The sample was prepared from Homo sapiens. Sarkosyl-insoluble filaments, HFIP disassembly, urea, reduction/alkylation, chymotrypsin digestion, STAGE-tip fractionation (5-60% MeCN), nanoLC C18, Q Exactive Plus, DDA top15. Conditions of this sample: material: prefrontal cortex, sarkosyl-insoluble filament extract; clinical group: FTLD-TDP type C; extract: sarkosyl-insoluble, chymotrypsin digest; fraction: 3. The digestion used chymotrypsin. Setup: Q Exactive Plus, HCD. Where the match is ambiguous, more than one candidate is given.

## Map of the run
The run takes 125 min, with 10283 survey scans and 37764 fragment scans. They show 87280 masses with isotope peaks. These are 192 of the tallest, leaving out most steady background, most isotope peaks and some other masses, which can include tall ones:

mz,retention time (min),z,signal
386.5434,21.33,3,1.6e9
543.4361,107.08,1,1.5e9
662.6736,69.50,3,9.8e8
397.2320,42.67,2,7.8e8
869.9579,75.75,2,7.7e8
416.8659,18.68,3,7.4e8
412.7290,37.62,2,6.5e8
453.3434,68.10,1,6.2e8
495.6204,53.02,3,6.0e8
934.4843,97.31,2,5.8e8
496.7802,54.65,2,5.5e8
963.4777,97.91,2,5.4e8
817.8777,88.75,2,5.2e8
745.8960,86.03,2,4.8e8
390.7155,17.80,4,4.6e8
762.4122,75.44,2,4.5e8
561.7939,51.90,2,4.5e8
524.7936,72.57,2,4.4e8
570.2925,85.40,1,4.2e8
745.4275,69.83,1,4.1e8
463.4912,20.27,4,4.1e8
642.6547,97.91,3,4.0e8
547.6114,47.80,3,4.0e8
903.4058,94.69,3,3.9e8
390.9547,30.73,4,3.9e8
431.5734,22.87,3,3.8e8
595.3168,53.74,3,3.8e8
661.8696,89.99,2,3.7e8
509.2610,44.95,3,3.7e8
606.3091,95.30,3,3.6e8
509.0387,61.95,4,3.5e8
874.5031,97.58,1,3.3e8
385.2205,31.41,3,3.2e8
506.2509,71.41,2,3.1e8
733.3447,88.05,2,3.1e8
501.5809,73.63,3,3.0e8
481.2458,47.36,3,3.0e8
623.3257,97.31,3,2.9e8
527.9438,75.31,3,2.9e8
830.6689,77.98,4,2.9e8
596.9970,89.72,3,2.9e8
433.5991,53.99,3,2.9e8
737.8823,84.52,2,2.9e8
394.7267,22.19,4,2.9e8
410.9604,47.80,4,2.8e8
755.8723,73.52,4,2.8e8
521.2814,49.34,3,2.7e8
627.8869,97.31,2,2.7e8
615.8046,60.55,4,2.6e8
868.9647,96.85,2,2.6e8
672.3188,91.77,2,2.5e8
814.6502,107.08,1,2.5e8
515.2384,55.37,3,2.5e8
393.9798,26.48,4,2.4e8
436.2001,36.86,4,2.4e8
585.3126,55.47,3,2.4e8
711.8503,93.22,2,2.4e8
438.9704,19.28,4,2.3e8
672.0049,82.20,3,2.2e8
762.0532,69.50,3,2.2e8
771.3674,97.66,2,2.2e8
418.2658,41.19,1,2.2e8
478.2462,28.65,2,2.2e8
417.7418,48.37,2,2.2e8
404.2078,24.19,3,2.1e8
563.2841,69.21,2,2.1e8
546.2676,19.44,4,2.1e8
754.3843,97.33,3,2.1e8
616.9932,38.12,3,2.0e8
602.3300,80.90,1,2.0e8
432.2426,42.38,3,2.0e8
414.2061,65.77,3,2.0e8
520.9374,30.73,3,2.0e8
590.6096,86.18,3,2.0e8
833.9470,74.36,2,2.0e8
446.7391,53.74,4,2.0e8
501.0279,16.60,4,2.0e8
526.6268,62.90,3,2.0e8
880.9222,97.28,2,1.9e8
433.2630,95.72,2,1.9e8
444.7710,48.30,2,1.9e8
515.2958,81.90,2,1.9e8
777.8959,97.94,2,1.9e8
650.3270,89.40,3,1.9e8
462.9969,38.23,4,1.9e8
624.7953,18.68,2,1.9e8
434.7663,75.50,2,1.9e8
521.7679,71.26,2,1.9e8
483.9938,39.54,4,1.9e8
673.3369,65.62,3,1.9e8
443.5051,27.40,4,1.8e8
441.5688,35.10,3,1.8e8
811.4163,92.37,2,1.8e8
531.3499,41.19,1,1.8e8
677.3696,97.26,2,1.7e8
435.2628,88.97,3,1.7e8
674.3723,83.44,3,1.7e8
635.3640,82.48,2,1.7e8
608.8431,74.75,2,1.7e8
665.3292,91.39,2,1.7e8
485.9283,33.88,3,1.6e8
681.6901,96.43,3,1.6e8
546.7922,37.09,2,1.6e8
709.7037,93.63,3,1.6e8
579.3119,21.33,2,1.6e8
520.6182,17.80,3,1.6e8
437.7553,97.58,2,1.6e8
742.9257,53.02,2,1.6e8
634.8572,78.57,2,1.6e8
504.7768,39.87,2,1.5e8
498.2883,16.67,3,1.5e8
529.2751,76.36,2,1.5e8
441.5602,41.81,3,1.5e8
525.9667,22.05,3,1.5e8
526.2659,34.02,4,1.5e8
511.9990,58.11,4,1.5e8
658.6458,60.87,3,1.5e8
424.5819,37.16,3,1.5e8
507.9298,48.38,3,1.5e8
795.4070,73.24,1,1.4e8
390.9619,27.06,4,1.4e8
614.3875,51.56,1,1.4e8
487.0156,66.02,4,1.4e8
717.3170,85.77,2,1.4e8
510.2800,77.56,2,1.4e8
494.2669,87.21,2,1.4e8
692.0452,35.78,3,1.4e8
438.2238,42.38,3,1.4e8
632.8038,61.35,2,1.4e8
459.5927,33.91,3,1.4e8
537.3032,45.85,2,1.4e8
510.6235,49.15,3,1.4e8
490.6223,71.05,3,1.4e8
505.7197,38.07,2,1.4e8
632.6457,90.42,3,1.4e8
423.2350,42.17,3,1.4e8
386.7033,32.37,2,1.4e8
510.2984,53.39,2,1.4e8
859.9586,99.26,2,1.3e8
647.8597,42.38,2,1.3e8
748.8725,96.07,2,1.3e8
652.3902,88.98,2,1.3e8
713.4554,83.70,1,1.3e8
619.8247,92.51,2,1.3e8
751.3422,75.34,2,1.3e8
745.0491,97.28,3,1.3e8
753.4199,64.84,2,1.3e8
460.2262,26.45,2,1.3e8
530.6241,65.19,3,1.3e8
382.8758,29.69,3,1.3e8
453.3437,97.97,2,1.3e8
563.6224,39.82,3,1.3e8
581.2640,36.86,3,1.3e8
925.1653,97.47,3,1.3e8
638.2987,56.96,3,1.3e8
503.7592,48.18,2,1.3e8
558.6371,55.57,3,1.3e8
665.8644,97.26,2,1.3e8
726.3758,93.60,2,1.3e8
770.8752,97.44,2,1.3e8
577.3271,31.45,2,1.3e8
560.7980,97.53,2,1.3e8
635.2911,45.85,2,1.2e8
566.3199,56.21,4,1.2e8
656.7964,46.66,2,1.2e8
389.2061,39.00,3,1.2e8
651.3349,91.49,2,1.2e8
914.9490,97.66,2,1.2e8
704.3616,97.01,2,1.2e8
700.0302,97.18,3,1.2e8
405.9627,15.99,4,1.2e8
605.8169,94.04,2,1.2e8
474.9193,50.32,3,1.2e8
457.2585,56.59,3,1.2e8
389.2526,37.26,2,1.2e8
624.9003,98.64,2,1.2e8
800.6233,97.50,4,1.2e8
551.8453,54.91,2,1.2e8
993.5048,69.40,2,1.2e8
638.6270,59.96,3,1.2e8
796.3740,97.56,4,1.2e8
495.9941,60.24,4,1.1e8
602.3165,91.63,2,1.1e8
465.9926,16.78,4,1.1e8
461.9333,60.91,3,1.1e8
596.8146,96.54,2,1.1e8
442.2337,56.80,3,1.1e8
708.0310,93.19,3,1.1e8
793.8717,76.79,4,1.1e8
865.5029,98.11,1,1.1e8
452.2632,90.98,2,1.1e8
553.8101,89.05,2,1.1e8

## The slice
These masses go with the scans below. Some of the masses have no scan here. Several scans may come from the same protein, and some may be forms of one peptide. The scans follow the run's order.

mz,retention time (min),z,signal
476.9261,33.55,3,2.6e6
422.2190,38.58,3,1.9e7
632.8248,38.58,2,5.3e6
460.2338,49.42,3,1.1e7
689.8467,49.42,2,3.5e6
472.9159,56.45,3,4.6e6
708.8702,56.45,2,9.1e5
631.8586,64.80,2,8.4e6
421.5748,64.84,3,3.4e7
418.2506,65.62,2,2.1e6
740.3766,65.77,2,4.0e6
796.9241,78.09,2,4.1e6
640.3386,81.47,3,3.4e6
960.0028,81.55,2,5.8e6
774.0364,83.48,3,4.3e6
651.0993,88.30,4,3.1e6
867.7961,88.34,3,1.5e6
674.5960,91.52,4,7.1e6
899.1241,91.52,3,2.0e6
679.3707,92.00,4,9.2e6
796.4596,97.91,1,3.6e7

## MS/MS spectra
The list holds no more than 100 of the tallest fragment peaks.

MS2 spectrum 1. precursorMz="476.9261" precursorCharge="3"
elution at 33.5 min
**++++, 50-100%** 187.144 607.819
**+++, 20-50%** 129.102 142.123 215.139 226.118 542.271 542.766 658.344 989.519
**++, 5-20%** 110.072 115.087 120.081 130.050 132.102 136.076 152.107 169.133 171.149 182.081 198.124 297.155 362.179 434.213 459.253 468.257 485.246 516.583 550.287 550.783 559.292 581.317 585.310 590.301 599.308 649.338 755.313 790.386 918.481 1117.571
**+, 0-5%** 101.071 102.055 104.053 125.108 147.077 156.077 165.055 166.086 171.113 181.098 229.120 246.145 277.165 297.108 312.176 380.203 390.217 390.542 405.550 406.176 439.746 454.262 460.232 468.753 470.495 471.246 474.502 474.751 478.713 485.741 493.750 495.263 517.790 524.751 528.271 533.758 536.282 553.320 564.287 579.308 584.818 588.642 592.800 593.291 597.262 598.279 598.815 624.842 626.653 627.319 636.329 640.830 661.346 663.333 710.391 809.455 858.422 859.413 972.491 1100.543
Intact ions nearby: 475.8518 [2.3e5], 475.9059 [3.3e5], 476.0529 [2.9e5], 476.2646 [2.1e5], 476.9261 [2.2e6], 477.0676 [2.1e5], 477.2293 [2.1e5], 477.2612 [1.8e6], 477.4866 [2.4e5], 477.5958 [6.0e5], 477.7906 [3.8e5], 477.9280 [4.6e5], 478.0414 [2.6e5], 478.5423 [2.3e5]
ID: ITPQAKERVC[+57.0215]NL
Reliability: 0.99
From: Methylmalonate-semialdehyde/malonate-semialdehyde dehydrogenase [acylating], mitochondrial (ALDH6A1, Q02252)
Ions assigned: y1 = 132.102; y2 = 246.145; y3 = 406.176; y5 = 661.346; y6 = 790.386; y7 = 918.481; y8 = 989.519; y8^2 = 495.263; y9 = 1117.571; y9^2 = 559.292; y10^2 = 607.819; y10^3 = 405.550; y11^2 = 658.344; b2 = 215.139; b11^2 = 649.338; y2-NH3 = 229.120; y8-NH3 = 972.491; y9-NH3 = 1100.543; y9-H2O^2 = 550.287; y9-NH3^2 = 550.783; y10-H2O^2 = 598.815; y10-NH3^2 = 599.308; b11-NH3^2 = 640.830; a2 = 187.144; parent-NH3^3 = 471.246; internal PQ-CO = 198.124; internal PQ = 226.118; internal PQA = 297.155; internal PQAKER = 710.391; immonium Q = 101.071; immonium E = 102.055

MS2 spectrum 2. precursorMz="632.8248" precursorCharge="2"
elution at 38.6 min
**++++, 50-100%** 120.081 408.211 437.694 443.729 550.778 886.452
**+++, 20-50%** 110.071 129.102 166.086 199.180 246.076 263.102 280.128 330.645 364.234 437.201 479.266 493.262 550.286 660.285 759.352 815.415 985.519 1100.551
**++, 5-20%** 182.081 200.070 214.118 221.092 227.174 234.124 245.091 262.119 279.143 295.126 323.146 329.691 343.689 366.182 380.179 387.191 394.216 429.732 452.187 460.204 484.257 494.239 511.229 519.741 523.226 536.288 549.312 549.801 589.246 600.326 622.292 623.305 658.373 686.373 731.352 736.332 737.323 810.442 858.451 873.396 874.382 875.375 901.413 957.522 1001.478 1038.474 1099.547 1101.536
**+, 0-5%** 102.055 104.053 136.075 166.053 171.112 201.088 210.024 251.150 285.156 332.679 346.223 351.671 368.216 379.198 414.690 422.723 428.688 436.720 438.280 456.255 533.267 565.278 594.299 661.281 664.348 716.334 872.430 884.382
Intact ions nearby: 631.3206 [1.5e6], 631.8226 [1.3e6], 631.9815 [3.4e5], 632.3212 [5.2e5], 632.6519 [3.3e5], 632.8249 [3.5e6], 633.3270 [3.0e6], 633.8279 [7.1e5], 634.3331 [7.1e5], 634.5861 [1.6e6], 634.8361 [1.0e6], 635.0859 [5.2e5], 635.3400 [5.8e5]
ID: IIHGQHEAVNF
Reliability: 0.99
From: Methylmalonate-semialdehyde/malonate-semialdehyde dehydrogenase [acylating], mitochondrial (ALDH6A1, Q02252)
Ions assigned: y1 = 166.086; y2 = 280.128; y3 = 379.198; y6 = 716.334; y8 = 901.413; y9 = 1038.474; y9^2 = 519.741; b2 = 227.174; b3 = 364.234; b5 = 549.312; b6 = 686.373; b6^2 = 343.689; b7 = 815.415; b7^2 = 408.211; b8 = 886.452; b8^2 = 443.729; b9 = 985.519; b9^2 = 493.262; b10^2 = 550.286; y2-H2O = 262.119; y2-NH3 = 263.102; y8-NH3 = 884.382; y9-NH3^2 = 511.229; b3-H2O = 346.223; b9-H2O^2 = 484.257; a2 = 199.180; a6 = 658.373; a8 = 858.451; a9 = 957.522; internal AV = 171.112; internal EA = 201.088; internal VN = 214.118; internal IH = 251.150; internal AVN = 285.156; internal HGQ = 323.146; internal GQHE = 452.187; internal HGQH = 460.204; immonium E = 102.055; immonium H = 110.071; immonium F = 120.081

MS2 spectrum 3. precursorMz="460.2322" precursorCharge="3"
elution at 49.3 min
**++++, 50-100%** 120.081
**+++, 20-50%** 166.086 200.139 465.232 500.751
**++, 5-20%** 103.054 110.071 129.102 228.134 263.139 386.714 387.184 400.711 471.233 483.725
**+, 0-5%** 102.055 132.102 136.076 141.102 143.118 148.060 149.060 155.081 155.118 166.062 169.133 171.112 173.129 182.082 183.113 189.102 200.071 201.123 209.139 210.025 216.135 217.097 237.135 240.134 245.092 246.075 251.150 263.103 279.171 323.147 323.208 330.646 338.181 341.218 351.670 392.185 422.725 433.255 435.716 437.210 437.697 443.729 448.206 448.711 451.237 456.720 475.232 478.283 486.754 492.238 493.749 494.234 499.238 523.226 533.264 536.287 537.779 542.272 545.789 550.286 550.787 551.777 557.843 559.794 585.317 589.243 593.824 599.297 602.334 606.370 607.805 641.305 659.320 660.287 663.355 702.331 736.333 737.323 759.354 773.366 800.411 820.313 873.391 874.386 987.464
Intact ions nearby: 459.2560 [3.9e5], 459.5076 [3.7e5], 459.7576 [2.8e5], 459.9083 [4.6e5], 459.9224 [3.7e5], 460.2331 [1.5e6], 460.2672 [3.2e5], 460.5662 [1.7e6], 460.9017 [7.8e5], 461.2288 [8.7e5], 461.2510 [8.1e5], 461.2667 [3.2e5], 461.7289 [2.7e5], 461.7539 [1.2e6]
Relative to scan 2, the neutral mass is about 114.04 Da heavier. Shared peaks include scan 2's y1. Shifted by that mass, divided by the ion's charge: that scan's b2 to 341.218 (b3 here), b5 to 663.355 (b6 here), b6 to 800.411 (b7 here), b6^2 to 400.711 (b7^2 here), b7^2 to 465.232 (b8^2 here).
ID: NIIHGQHEAVNF
Reliability: 0.99
From: Methylmalonate-semialdehyde/malonate-semialdehyde dehydrogenase [acylating], mitochondrial (ALDH6A1, Q02252)
Ions assigned: y1 = 166.086; b2 = 228.134; b3 = 341.218; b6 = 663.355; b7 = 800.411; b7^2 = 400.711; b8^2 = 465.232; b9^2 = 500.751; b10^2 = 550.286; y2-NH3 = 263.103; b3-H2O = 323.208; b8-NH3^2 = 456.720; b9-NH3^2 = 492.238; a2 = 200.139; internal AV-CO = 143.118; internal AV = 171.112; internal IH = 251.150; internal HGQ = 323.147; immonium E = 102.055; immonium H = 110.071; immonium F = 120.081

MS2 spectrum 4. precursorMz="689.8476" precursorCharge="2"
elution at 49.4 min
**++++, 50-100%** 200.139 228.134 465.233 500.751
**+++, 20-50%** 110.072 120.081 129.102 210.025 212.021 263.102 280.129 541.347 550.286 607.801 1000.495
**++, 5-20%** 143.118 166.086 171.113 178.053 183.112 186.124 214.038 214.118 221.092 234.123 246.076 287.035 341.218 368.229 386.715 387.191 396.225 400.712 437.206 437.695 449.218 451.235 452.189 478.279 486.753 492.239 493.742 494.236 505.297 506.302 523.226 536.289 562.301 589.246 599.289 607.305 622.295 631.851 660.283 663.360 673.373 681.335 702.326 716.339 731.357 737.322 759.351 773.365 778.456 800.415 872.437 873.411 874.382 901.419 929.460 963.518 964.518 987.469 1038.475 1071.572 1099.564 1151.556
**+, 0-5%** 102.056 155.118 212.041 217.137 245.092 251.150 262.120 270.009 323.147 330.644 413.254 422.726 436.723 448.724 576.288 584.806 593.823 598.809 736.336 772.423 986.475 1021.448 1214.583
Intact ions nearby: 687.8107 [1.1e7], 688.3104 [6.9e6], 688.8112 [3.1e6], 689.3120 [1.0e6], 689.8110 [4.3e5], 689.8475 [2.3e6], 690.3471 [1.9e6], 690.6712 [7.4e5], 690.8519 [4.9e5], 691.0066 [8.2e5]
Same neutral mass as scan 3, in a different charge state and at about the same time. The peaks in common include scan 3's b3, b6, b7, b7^2, b8^2, b9^2, b10^2 and y1.
ID: NIIHGQHEAVNF
Reliability: 0.99
From: Methylmalonate-semialdehyde/malonate-semialdehyde dehydrogenase [acylating], mitochondrial (ALDH6A1, Q02252)
Ions assigned: y1 = 166.086; y2 = 280.129; y6 = 716.339; y8 = 901.419; y9 = 1038.475; y10 = 1151.556; y10^2 = 576.288; b2 = 228.134; b3 = 341.218; b4 = 478.279; b6 = 663.360; b7 = 800.415; b7^2 = 400.712; b8 = 929.460; b8^2 = 465.233; b9 = 1000.495; b9^2 = 500.751; b10 = 1099.564; b10^2 = 550.286; b11^2 = 607.305; y2-H2O = 262.120; y2-NH3 = 263.102; y9-NH3 = 1021.448; b9-NH3^2 = 492.239; a2 = 200.139; a7 = 772.423; a10 = 1071.572; parent-NH3^2 = 681.335; internal AV-CO = 143.118; internal AV = 171.113; internal VN-CO = 186.124; internal VN = 214.118; internal IH = 251.150; internal HGQ = 323.147; internal GQHE = 452.189; immonium E = 102.056; immonium H = 110.072; immonium F = 120.081

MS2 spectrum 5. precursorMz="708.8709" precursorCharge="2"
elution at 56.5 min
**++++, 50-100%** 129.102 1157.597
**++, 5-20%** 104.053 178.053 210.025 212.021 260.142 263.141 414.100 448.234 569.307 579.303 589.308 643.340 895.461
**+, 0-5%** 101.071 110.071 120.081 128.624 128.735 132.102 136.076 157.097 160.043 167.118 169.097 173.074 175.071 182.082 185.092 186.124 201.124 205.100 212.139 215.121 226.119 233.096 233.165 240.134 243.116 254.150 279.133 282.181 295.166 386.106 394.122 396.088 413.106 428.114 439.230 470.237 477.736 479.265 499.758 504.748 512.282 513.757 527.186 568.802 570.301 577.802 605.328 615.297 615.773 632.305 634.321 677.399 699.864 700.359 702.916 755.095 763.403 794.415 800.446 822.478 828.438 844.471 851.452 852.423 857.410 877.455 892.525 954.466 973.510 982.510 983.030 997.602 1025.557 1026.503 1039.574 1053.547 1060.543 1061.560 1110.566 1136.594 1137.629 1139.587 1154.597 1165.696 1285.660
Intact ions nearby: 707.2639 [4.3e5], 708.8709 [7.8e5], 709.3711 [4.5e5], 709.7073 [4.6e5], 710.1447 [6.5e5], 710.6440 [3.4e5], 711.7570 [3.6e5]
ID: MKPSERVPGATML
Reliability: 0.99
From: Methylmalonate-semialdehyde/malonate-semialdehyde dehydrogenase [acylating], mitochondrial (ALDH6A1, Q02252)
Ions assigned: y1 = 132.102; y2 = 263.141; y6 = 589.308; y8 = 844.471; y9 = 973.510; y10 = 1060.543; y11 = 1157.597; y11^2 = 579.303; b2 = 260.142; b7 = 828.438; b9 = 982.510; b10 = 1053.547; b11 = 1154.597; b11^2 = 577.802; y11-H2O = 1139.587; y11-H2O^2 = 570.301; b2-NH3 = 243.116; b11-H2O = 1136.594; b11-H2O^2 = 568.802; b12-H2O^2 = 634.321; a7 = 800.446; a10 = 1025.557; parent-H2O^2 = 699.864; parent-NH3^2 = 700.359; internal PGA = 226.119; internal VPG = 254.150; internal PSER = 470.237; internal PSERV = 569.307; immonium M = 104.053

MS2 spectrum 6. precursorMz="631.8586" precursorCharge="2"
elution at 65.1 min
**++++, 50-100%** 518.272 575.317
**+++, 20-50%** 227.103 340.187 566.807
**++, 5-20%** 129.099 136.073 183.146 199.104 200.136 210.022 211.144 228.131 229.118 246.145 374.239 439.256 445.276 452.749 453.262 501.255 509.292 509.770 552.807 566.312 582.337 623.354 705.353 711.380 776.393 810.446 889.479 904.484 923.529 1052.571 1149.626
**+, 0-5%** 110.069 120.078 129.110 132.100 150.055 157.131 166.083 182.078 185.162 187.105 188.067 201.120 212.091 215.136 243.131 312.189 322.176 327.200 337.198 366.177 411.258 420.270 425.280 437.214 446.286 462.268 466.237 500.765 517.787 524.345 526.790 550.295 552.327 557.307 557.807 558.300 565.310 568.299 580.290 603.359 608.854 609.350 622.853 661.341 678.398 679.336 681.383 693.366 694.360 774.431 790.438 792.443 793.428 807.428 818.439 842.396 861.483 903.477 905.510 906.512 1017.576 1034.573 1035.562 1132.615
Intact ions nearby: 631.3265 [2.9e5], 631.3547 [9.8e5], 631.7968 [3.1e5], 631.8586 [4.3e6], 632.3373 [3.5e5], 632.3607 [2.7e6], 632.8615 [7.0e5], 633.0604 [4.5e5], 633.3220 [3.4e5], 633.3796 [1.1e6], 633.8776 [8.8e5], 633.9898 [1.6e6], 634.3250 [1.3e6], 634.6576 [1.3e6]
ID: LPELVEHAKNL
Reliability: 0.99
From: Methylmalonate-semialdehyde/malonate-semialdehyde dehydrogenase [acylating], mitochondrial (ALDH6A1, Q02252)
Ions assigned: y1 = 132.100; y2 = 246.145; y3 = 374.239; y4 = 445.276; y5 = 582.337; y6 = 711.380; y7 = 810.446; y8 = 923.529; y8^2 = 462.268; y9 = 1052.571; y9^2 = 526.790; y10 = 1149.626; y10^2 = 575.317; b2 = 211.144; b3 = 340.187; b6 = 681.383; b7 = 818.439; b8 = 889.479; b9 = 1017.576; b9^2 = 509.292; b10^2 = 566.312; y2-NH3 = 229.118; y5-NH3 = 565.310; y6-H2O = 693.366; y7-H2O = 792.443; y8-NH3 = 906.512; y9-H2O^2 = 517.787; y9-NH3^2 = 518.272; y10-NH3^2 = 566.807; b3-H2O = 322.176; b10-H2O^2 = 557.307; a3 = 312.189; a8 = 861.483; parent-H2O^2 = 622.853; internal PE = 227.103; internal HAK = 337.198; internal VEH = 366.177; internal VEHA = 437.214; internal PELV = 439.256; internal PELVE = 568.299; internal PELVEH = 705.353; immonium H = 110.069; b10-H2O^2 M+1 = 557.807

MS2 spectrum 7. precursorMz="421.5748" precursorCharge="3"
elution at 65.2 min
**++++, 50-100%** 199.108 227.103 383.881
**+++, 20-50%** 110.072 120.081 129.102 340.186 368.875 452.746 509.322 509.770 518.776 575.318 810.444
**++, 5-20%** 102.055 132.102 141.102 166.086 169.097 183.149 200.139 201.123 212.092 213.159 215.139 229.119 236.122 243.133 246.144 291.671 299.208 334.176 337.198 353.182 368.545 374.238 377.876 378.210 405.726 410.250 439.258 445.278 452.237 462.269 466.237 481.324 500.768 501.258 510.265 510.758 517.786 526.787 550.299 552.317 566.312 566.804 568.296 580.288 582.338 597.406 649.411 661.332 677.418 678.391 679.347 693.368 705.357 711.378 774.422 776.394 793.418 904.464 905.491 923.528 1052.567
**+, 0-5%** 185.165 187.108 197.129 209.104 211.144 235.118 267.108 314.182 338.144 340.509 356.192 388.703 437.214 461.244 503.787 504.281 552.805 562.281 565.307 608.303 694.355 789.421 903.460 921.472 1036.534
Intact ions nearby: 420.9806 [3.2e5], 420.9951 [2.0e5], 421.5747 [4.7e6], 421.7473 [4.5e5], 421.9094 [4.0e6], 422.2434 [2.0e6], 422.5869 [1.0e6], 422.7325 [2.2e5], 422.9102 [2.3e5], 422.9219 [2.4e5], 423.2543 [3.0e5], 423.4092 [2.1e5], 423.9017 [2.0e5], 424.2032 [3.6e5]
The same neutral mass as scan 6, in a different charge state and at about the same time. Recurring here: scan 6's y5, y6, y7, y8, y8^2, y9, y9^2 and y10^2.
ID: LPELVEHAKNL
Reliability: 0.99
From: Methylmalonate-semialdehyde/malonate-semialdehyde dehydrogenase [acylating], mitochondrial (ALDH6A1, Q02252)
Ions assigned: y1 = 132.102; y2 = 246.144; y3 = 374.238; y4 = 445.278; y5 = 582.338; y5^2 = 291.671; y6 = 711.378; y6^2 = 356.192; y7 = 810.444; y7^2 = 405.726; y8 = 923.528; y8^2 = 462.269; y9 = 1052.567; y9^2 = 526.787; y10^2 = 575.318; y10^3 = 383.881; b2 = 211.144; b3 = 340.186; b10^2 = 566.312; y2-NH3 = 229.119; y5-NH3 = 565.307; y6-H2O = 693.368; y6-NH3 = 694.355; y7-NH3 = 793.418; y9-H2O^2 = 517.786; y10-NH3^2 = 566.804; a2 = 183.149; internal AKN = 314.182; internal HAK = 337.198; internal EHA = 338.144; internal VEHA = 437.214; internal PELV = 439.258; internal EHAK = 466.237; internal PELVE = 568.296; internal PELVEH = 705.357; immonium E = 102.055; immonium H = 110.072

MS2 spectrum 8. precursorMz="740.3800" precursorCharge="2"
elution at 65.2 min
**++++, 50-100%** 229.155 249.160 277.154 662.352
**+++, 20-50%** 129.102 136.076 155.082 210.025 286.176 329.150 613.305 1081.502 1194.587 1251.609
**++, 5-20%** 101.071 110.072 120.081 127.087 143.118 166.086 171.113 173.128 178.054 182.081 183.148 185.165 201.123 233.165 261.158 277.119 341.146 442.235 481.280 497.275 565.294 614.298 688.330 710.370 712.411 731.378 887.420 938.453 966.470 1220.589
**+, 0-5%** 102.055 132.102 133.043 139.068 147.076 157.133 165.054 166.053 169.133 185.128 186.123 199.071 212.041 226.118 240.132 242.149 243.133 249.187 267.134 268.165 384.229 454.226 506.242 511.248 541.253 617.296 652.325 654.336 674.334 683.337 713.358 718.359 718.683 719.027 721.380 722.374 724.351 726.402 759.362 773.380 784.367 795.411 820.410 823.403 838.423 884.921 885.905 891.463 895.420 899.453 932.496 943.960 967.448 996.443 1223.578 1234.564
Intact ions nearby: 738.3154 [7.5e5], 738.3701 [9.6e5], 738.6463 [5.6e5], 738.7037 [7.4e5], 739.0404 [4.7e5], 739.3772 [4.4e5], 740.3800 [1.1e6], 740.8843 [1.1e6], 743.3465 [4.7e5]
ID: RVNAGDQPGADLGPL
Reliability: 0.99
From: Methylmalonate-semialdehyde/malonate-semialdehyde dehydrogenase [acylating], mitochondrial (ALDH6A1, Q02252)
Ions assigned: y1 = 132.102; y2 = 229.155; y3 = 286.176; b6 = 613.305; b8 = 838.423; b10 = 966.470; b11 = 1081.502; b11^2 = 541.253; b12 = 1194.587; b13 = 1251.609; y3-H2O = 268.165; b8-H2O = 820.410; b13-H2O^2 = 617.296; parent-H2O^2 = 731.378; internal PGA = 226.118; internal DQP = 341.146; internal PGADLG = 511.248; immonium Q = 101.071

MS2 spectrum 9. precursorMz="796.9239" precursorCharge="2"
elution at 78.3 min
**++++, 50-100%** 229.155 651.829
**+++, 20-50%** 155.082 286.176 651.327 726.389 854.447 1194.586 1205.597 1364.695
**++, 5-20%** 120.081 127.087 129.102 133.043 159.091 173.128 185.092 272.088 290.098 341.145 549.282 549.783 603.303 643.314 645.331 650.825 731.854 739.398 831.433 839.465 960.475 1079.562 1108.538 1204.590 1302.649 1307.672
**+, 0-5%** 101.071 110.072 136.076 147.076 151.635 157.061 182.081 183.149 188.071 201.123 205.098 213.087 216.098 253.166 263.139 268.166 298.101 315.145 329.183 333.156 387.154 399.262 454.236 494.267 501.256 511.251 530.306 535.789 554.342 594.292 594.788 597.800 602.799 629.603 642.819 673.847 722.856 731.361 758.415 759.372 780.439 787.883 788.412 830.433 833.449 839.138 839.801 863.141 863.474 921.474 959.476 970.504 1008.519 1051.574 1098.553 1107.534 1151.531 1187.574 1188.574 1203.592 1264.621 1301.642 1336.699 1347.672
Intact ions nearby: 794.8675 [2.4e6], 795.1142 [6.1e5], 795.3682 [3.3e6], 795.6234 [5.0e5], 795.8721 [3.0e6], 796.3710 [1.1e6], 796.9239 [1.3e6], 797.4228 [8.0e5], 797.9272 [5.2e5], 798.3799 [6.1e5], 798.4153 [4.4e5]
Relative to scan 8, this peptide measures about 113.09 Da heavier. Recurring here: scan 8's y2 and y3. Shifted by that mass, divided by the ion's charge: scan 8's b6 to 726.389 (b7 here), b10 to 1079.562 (b11 here), b11 to 1194.586 (b12 here), b11^2 to 597.800 (b12^2 here), b12 to 1307.672 (b13 here).
ID: LRVNAGDQPGADLGPL
Reliability: 0.99
From: Methylmalonate-semialdehyde/malonate-semialdehyde dehydrogenase [acylating], mitochondrial (ALDH6A1, Q02252)
Ions assigned: y2 = 229.155; y3 = 286.176; y4 = 399.262; y8 = 739.398; b5 = 554.342; b7 = 726.389; b8 = 854.447; b10 = 1008.519; b11 = 1079.562; b12 = 1194.586; b12^2 = 597.800; b13 = 1307.672; b14 = 1364.695; y3-H2O = 268.166; b2-NH3 = 253.166; b13-H2O^2 = 645.331; b14-NH3 = 1347.672; b14-H2O^2 = 673.847; b15-NH3^2 = 722.856; a14 = 1336.699; parent-NH3^2 = 788.412; internal DQP = 341.145; internal PGADLG = 511.251; immonium Q = 101.071

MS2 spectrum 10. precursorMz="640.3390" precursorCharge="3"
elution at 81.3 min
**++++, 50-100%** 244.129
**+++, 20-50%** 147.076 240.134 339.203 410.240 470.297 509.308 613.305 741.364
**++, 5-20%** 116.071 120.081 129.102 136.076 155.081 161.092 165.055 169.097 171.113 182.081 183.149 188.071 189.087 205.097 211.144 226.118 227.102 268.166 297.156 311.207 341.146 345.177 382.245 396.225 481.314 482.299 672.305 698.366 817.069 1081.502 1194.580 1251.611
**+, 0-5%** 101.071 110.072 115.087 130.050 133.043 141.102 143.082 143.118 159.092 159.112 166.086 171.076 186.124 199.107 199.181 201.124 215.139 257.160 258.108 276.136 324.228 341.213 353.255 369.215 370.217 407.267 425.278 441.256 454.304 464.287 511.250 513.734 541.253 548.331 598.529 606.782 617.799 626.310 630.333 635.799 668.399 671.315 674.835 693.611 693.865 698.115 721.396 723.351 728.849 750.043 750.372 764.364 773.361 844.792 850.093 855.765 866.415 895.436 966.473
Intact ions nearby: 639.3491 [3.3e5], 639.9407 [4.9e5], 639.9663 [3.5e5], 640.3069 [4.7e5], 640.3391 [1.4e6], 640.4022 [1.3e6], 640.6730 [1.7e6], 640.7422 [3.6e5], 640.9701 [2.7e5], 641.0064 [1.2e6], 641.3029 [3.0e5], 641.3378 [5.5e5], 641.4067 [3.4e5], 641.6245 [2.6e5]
Relative to scan 8, the neutral mass is about 439.25 Da heavier. Recurring here: that scan's b6, b10, b11, b11^2, b12 and b13. Shifted by that mass: scan 8's y2 to 668.399 (y6 here).
ID: RVNAGDQPGADLGPLITPQ
Reliability: 0.99
From: Methylmalonate-semialdehyde/malonate-semialdehyde dehydrogenase [acylating], mitochondrial (ALDH6A1, Q02252)
Ions assigned: y1 = 147.076; y2 = 244.129; y3 = 345.177; y6 = 668.399; b3 = 370.217; b4 = 441.256; b6 = 613.305; b7 = 741.364; b9 = 895.436; b10 = 966.473; b11 = 1081.502; b11^2 = 541.253; b12 = 1194.580; b13 = 1251.611; b13^2 = 626.310; b14^2 = 674.835; y1-NH3 = 130.050; y2-H2O = 226.118; y2-NH3 = 227.102; b2-NH3^2 = 120.081; b7-H2O = 723.351; b13-NH3^2 = 617.799; internal LGP = 268.166; internal PLI = 324.228; internal DQP = 341.146; internal PLIT = 425.278; internal PGADLG = 511.250; immonium Q = 101.071

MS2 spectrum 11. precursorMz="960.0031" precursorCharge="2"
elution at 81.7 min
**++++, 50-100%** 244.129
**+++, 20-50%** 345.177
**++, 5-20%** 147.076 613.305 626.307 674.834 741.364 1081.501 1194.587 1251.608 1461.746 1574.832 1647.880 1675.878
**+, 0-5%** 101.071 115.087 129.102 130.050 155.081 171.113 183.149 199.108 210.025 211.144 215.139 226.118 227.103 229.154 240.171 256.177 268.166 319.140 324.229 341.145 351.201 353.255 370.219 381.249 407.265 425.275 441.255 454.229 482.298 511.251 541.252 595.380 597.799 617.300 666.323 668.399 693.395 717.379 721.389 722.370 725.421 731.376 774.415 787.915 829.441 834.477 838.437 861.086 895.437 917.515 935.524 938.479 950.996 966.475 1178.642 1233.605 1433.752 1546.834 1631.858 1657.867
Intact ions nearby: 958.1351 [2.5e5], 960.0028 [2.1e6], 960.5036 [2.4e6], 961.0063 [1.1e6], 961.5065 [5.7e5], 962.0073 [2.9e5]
Same neutral mass as scan 10, at another charge and at about the same time. The peaks in common include that scan's b12, b13, b13^2, b14^2, y1, y2, y3 and y6.
ID: RVNAGDQPGADLGPLITPQ
Reliability: 0.99
From: Methylmalonate-semialdehyde/malonate-semialdehyde dehydrogenase [acylating], mitochondrial (ALDH6A1, Q02252)
Ions assigned: y1 = 147.076; y2 = 244.129; y3 = 345.177; y6 = 668.399; y7 = 725.421; y12 = 1178.642; b2 = 256.177; b3 = 370.219; b4 = 441.255; b6 = 613.305; b7 = 741.364; b9 = 895.437; b10 = 966.475; b11 = 1081.501; b11^2 = 541.252; b12 = 1194.587; b12^2 = 597.799; b13 = 1251.608; b13^2 = 626.307; b14^2 = 674.834; b15 = 1461.746; b15^2 = 731.376; b16 = 1574.832; b16^2 = 787.915; b17 = 1675.878; b17^2 = 838.437; y1-NH3 = 130.050; y2-H2O = 226.118; y2-NH3 = 227.103; y9-H2O = 935.524; b13-H2O = 1233.605; b13-H2O^2 = 617.300; b14-NH3^2 = 666.323; b15-H2O^2 = 722.370; b17-H2O = 1657.867; b17-H2O^2 = 829.441; a10 = 938.479; a15 = 1433.752; a16 = 1546.834; a17 = 1647.880; parent-H2O^2 = 950.996; internal PG = 155.081; internal LG = 171.113; internal PL-CO = 183.149; internal TP = 199.108; internal PL = 211.144; internal IT = 215.139; internal LGP = 268.166; internal PLI = 324.229; internal DQP = 341.145; internal LGPL = 381.249; internal PLIT = 425.275; internal PGADL = 454.229; internal PGADLG = 511.251; immonium Q = 101.071

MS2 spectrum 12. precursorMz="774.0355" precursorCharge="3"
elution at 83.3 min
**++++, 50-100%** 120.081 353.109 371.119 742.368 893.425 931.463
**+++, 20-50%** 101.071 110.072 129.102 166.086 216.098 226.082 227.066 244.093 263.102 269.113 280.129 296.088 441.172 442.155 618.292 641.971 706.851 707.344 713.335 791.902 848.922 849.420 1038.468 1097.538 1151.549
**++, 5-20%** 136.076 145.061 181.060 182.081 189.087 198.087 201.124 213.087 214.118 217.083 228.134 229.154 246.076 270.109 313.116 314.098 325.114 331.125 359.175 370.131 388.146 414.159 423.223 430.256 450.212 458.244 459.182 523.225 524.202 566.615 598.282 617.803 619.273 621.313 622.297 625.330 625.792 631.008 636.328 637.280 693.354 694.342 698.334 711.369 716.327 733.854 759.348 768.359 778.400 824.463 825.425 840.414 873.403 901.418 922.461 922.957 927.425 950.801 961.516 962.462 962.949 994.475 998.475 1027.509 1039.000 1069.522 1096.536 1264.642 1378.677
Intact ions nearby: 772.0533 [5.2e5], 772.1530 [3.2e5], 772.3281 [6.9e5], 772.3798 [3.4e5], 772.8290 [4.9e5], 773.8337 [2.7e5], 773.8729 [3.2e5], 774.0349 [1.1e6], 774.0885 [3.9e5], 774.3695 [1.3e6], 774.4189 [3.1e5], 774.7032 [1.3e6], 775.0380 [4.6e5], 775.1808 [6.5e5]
Relative to scan 4, this peptide measures about 941.40 Da heavier. Shared peaks include that scan's y1, y2, y6, y8, y9 and y10.
ID: QDSGAPDGTLNIIHGQHEAVNF
Reliability: 0.99
From: Methylmalonate-semialdehyde/malonate-semialdehyde dehydrogenase [acylating], mitochondrial (ALDH6A1, Q02252)
Ions assigned: y1 = 166.086; y2 = 280.129; y6 = 716.327; y8 = 901.418; y9 = 1038.468; y10 = 1151.549; y11 = 1264.642; y12 = 1378.677; y15^2 = 825.425; y17^2 = 931.463; y20^2 = 1039.000; y21^2 = 1096.536; b2 = 244.093; b3 = 331.125; b4 = 388.146; b5 = 459.182; y2-NH3 = 263.102; y6-H2O = 698.334; y17-H2O^2 = 922.461; y17-NH3^2 = 922.957; b2-H2O = 226.082; b2-NH3 = 227.066; b3-H2O = 313.116; b3-NH3 = 314.098; b4-H2O = 370.131; b4-NH3 = 371.119; b5-H2O = 441.172; b5-NH3 = 442.155; b18-NH3^2 = 927.425; b19-H2O^2 = 962.462; b19-NH3^2 = 962.949; a1 = 101.071; a2 = 216.098; parent-NH3^3 = 768.359; internal SG = 145.061; internal PD = 213.087; internal VN = 214.118; internal LN = 228.134; internal PDG = 270.109; internal PDGTLN = 598.282; immonium H = 110.072; immonium F = 120.081

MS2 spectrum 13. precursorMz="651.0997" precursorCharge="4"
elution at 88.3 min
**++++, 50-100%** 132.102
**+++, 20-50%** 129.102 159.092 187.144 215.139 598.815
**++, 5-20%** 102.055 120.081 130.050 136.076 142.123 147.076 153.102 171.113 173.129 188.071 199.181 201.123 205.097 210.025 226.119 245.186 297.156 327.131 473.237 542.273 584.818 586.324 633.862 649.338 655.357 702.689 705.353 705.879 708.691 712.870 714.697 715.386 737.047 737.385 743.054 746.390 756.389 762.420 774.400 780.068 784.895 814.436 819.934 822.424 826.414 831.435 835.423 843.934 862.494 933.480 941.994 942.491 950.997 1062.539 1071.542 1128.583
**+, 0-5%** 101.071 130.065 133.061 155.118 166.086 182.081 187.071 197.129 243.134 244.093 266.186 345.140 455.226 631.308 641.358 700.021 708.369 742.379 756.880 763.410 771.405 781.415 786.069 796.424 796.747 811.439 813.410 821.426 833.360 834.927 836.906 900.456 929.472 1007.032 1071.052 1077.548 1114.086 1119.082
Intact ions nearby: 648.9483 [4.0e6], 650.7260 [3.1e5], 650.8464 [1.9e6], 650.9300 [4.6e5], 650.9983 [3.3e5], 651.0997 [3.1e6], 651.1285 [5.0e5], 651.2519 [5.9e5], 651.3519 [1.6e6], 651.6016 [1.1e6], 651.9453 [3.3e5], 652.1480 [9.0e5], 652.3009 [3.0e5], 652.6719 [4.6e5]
ID: ITPQAKERVC[+57.0215]NLIDSGTKEGASIL at M+1
Reliability: 0.90
From: Methylmalonate-semialdehyde/malonate-semialdehyde dehydrogenase [acylating], mitochondrial (ALDH6A1, Q02252)
Ions assigned: y1 = 132.102; y2 = 245.186; y11 = 1077.548; b2 = 215.139; b11^2 = 649.338; b12^2 = 705.879; b13^2 = 762.420; b14^2 = 819.934; b17^2 = 942.491; b19^2 = 1071.052; b22^3 = 786.069; b2-H2O = 197.129; b17-H2O^2 = 933.480; b19-NH3^2 = 1062.539; a2 = 187.144; internal PQA = 297.156; internal EGAS = 345.140; immonium Q = 101.071; immonium E = 102.055

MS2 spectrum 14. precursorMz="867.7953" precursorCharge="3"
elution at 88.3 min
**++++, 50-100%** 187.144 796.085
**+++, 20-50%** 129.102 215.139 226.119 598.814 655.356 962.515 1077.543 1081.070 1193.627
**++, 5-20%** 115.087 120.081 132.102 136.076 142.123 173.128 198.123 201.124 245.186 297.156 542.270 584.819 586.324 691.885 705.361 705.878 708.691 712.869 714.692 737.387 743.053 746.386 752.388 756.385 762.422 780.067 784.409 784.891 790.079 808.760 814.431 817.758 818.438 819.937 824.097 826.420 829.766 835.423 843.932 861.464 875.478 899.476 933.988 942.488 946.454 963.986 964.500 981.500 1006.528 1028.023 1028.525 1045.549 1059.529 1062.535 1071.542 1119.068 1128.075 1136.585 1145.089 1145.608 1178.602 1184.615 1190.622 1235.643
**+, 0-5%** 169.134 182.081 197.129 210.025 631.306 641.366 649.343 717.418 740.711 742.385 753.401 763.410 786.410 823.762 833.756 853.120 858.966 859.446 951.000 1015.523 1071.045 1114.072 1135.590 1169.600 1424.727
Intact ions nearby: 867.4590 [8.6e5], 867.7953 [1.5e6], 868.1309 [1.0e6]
ID: ITPQAKERVC[+57.0215]NLIDSGTKEGASIL at M+1
Reliability: 0.99
From: Methylmalonate-semialdehyde/malonate-semialdehyde dehydrogenase [acylating], mitochondrial (ALDH6A1, Q02252)
Ions assigned: y1 = 132.102; y2 = 245.186; y7 = 717.418; y9 = 875.478; y10 = 962.515; y11 = 1077.543; y12 = 1190.622; y18^2 = 981.500; y19^2 = 1045.549; y20^2 = 1081.070; y21^2 = 1145.089; y22^2 = 1193.627; y22^3 = 796.085; y23^3 = 829.766; b2 = 215.139; b11^2 = 649.343; b12^2 = 705.878; b13^2 = 762.422; b14^2 = 819.937; b17^2 = 942.488; b18^2 = 1006.528; b19^2 = 1071.045; b22^2 = 1178.602; y11-H2O = 1059.529; y21-NH3^2 = 1136.585; y22-H2O^2 = 1184.615; y23-NH3^2 = 1235.643; b2-H2O = 197.129; b19-NH3^2 = 1062.535; b22-H2O^2 = 1169.600; a2 = 187.144; parent-H2O^3 = 861.464; internal PQA = 297.156; b19^2 M+1 = 1071.542

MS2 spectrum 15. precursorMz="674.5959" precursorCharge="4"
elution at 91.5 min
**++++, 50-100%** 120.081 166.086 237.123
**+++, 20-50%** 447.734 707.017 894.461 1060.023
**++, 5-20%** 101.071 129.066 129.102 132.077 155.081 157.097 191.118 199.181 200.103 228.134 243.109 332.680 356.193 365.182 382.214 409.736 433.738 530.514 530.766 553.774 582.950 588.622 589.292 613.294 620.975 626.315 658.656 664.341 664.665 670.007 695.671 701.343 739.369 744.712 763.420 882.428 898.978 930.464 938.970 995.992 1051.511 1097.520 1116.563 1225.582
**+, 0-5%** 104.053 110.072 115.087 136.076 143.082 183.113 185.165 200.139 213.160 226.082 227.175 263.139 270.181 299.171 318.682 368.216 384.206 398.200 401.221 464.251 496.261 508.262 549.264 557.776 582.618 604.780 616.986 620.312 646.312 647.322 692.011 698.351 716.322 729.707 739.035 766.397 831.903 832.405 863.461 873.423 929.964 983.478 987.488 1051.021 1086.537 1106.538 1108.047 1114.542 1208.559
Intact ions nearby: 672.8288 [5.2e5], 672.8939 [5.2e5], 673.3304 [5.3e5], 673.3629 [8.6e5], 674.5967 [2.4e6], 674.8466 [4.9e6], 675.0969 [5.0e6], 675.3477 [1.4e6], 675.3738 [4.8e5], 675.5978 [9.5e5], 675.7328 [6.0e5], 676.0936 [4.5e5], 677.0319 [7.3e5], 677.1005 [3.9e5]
ID: GAKNHGVVMPDANKENTLNQLVGAAF
Reliability: 0.99
From: Methylmalonate-semialdehyde/malonate-semialdehyde dehydrogenase [acylating], mitochondrial (ALDH6A1, Q02252)
Ions assigned: y1 = 166.086; y2 = 237.123; y4 = 365.182; y5 = 464.251; b2 = 129.066; b5 = 508.262; b7^2 = 332.680; b8 = 763.420; b8^2 = 382.214; b9 = 894.461; b9^2 = 447.734; b10^2 = 496.261; b11 = 1106.538; b11^2 = 553.774; b12^2 = 589.292; b13^2 = 646.312; b16^2 = 831.903; b17^2 = 882.428; b17^3 = 588.622; b18^2 = 938.970; b18^3 = 626.315; b19^2 = 995.992; b20^2 = 1060.023; b20^3 = 707.017; b21^2 = 1116.563; b21^3 = 744.712; b3-H2O^2 = 120.081; b7-NH3 = 647.322; b17-H2O^2 = 873.423; b18-H2O^2 = 929.964; b18-NH3^2 = 930.464; b19-NH3^2 = 987.488; b20-H2O^2 = 1051.021; b20-NH3^2 = 1051.511; b21-NH3^2 = 1108.047; a2 = 101.071; internal AA-CO = 115.087; internal GV-CO = 129.102; internal AA = 143.082; internal GV = 157.097; internal LV-CO = 185.165; internal GAA = 200.103; internal AK = 200.139; internal LV = 213.160; internal LN = 228.134; internal NQ = 243.109; internal LVG = 270.181; internal VGAA = 299.171; internal LNQ = 356.193; immonium M = 104.053; immonium H = 110.072; b16^2 M+1 = 832.405

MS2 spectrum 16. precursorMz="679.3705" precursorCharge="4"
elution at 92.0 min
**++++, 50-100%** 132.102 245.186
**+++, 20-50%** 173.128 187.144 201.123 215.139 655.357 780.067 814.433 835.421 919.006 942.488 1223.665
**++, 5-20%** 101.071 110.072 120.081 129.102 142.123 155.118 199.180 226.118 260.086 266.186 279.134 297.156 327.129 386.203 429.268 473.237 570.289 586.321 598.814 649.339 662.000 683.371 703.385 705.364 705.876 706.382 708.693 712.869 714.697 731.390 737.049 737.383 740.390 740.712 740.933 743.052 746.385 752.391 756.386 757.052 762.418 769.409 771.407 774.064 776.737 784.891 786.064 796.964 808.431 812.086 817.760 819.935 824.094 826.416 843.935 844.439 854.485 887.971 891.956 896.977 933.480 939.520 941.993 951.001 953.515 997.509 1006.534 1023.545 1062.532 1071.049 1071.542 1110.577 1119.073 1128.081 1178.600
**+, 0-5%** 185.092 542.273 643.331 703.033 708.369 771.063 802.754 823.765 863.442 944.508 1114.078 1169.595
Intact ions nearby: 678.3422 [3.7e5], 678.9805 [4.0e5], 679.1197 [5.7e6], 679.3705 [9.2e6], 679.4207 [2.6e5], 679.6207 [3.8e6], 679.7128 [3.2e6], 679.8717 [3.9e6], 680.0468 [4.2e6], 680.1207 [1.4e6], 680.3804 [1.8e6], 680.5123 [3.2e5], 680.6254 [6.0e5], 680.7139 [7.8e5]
ID: ITPQAKERVC[+57.0215]NLIDSGTKEGASILL at M+1
Reliability: 0.99
From: Methylmalonate-semialdehyde/malonate-semialdehyde dehydrogenase [acylating], mitochondrial (ALDH6A1, Q02252)
Ions assigned: y1 = 132.102; y2 = 245.186; b2 = 215.139; b11^2 = 649.339; b12^2 = 705.876; b13^2 = 762.418; b14^2 = 819.935; b15^2 = 863.442; b16^2 = 891.956; b17^2 = 942.488; b18^2 = 1006.534; b19^2 = 1071.049; b21^3 = 757.052; b22^2 = 1178.600; b22^3 = 786.064; b23^3 = 823.765; b17-H2O^2 = 933.480; b19-NH3^2 = 1062.532; b22-H2O^2 = 1169.595; a2 = 187.144; internal DSG = 260.086; internal PQA = 297.156; internal KEGA = 386.203; immonium Q = 101.071; b12^2 M+1 = 706.382; b23^3 M+1 = 824.094; b19^2 M+1 = 1071.542

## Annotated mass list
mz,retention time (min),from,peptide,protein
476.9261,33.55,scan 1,ITPQAKERVC[+57.0215]NL,ALDH6A1
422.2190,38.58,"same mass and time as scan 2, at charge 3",IIHGQHEAVNF,ALDH6A1
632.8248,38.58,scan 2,IIHGQHEAVNF,ALDH6A1
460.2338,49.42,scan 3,NIIHGQHEAVNF,ALDH6A1
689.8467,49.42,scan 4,NIIHGQHEAVNF,ALDH6A1
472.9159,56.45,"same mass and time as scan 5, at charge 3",MKPSERVPGATML,ALDH6A1
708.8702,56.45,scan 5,MKPSERVPGATML,ALDH6A1
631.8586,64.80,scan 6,LPELVEHAKNL,ALDH6A1
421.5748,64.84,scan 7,LPELVEHAKNL,ALDH6A1
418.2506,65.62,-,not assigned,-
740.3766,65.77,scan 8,RVNAGDQPGADLGPL,ALDH6A1
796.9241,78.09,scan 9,LRVNAGDQPGADLGPL,ALDH6A1
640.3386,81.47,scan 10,RVNAGDQPGADLGPLITPQ,ALDH6A1
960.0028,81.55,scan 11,RVNAGDQPGADLGPLITPQ,ALDH6A1
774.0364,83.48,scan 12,QDSGAPDGTLNIIHGQHEAVNF,ALDH6A1
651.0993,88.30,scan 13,ITPQAKERVC[+57.0215]NLIDSGTKEGASIL at M+1,ALDH6A1
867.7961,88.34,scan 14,ITPQAKERVC[+57.0215]NLIDSGTKEGASIL at M+1,ALDH6A1
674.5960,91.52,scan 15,GAKNHGVVMPDANKENTLNQLVGAAF,ALDH6A1
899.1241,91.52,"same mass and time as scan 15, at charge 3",GAKNHGVVMPDANKENTLNQLVGAAF,ALDH6A1
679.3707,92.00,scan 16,ITPQAKERVC[+57.0215]NLIDSGTKEGASILL at M+1,ALDH6A1
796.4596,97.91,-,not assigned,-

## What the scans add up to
- Scans 1, 2, 3, 4, 5, 6, 7, 8, 9, 10, 11, 12, 13, 14, 15 and 16: 12 peptides of Methylmalonate-semialdehyde/malonate-semialdehyde dehydrogenase [acylating], mitochondrial (ALDH6A1, Q02252). These scans cover residues 208-220, 226-247, 285-310 and 333-383 of its 535 residues.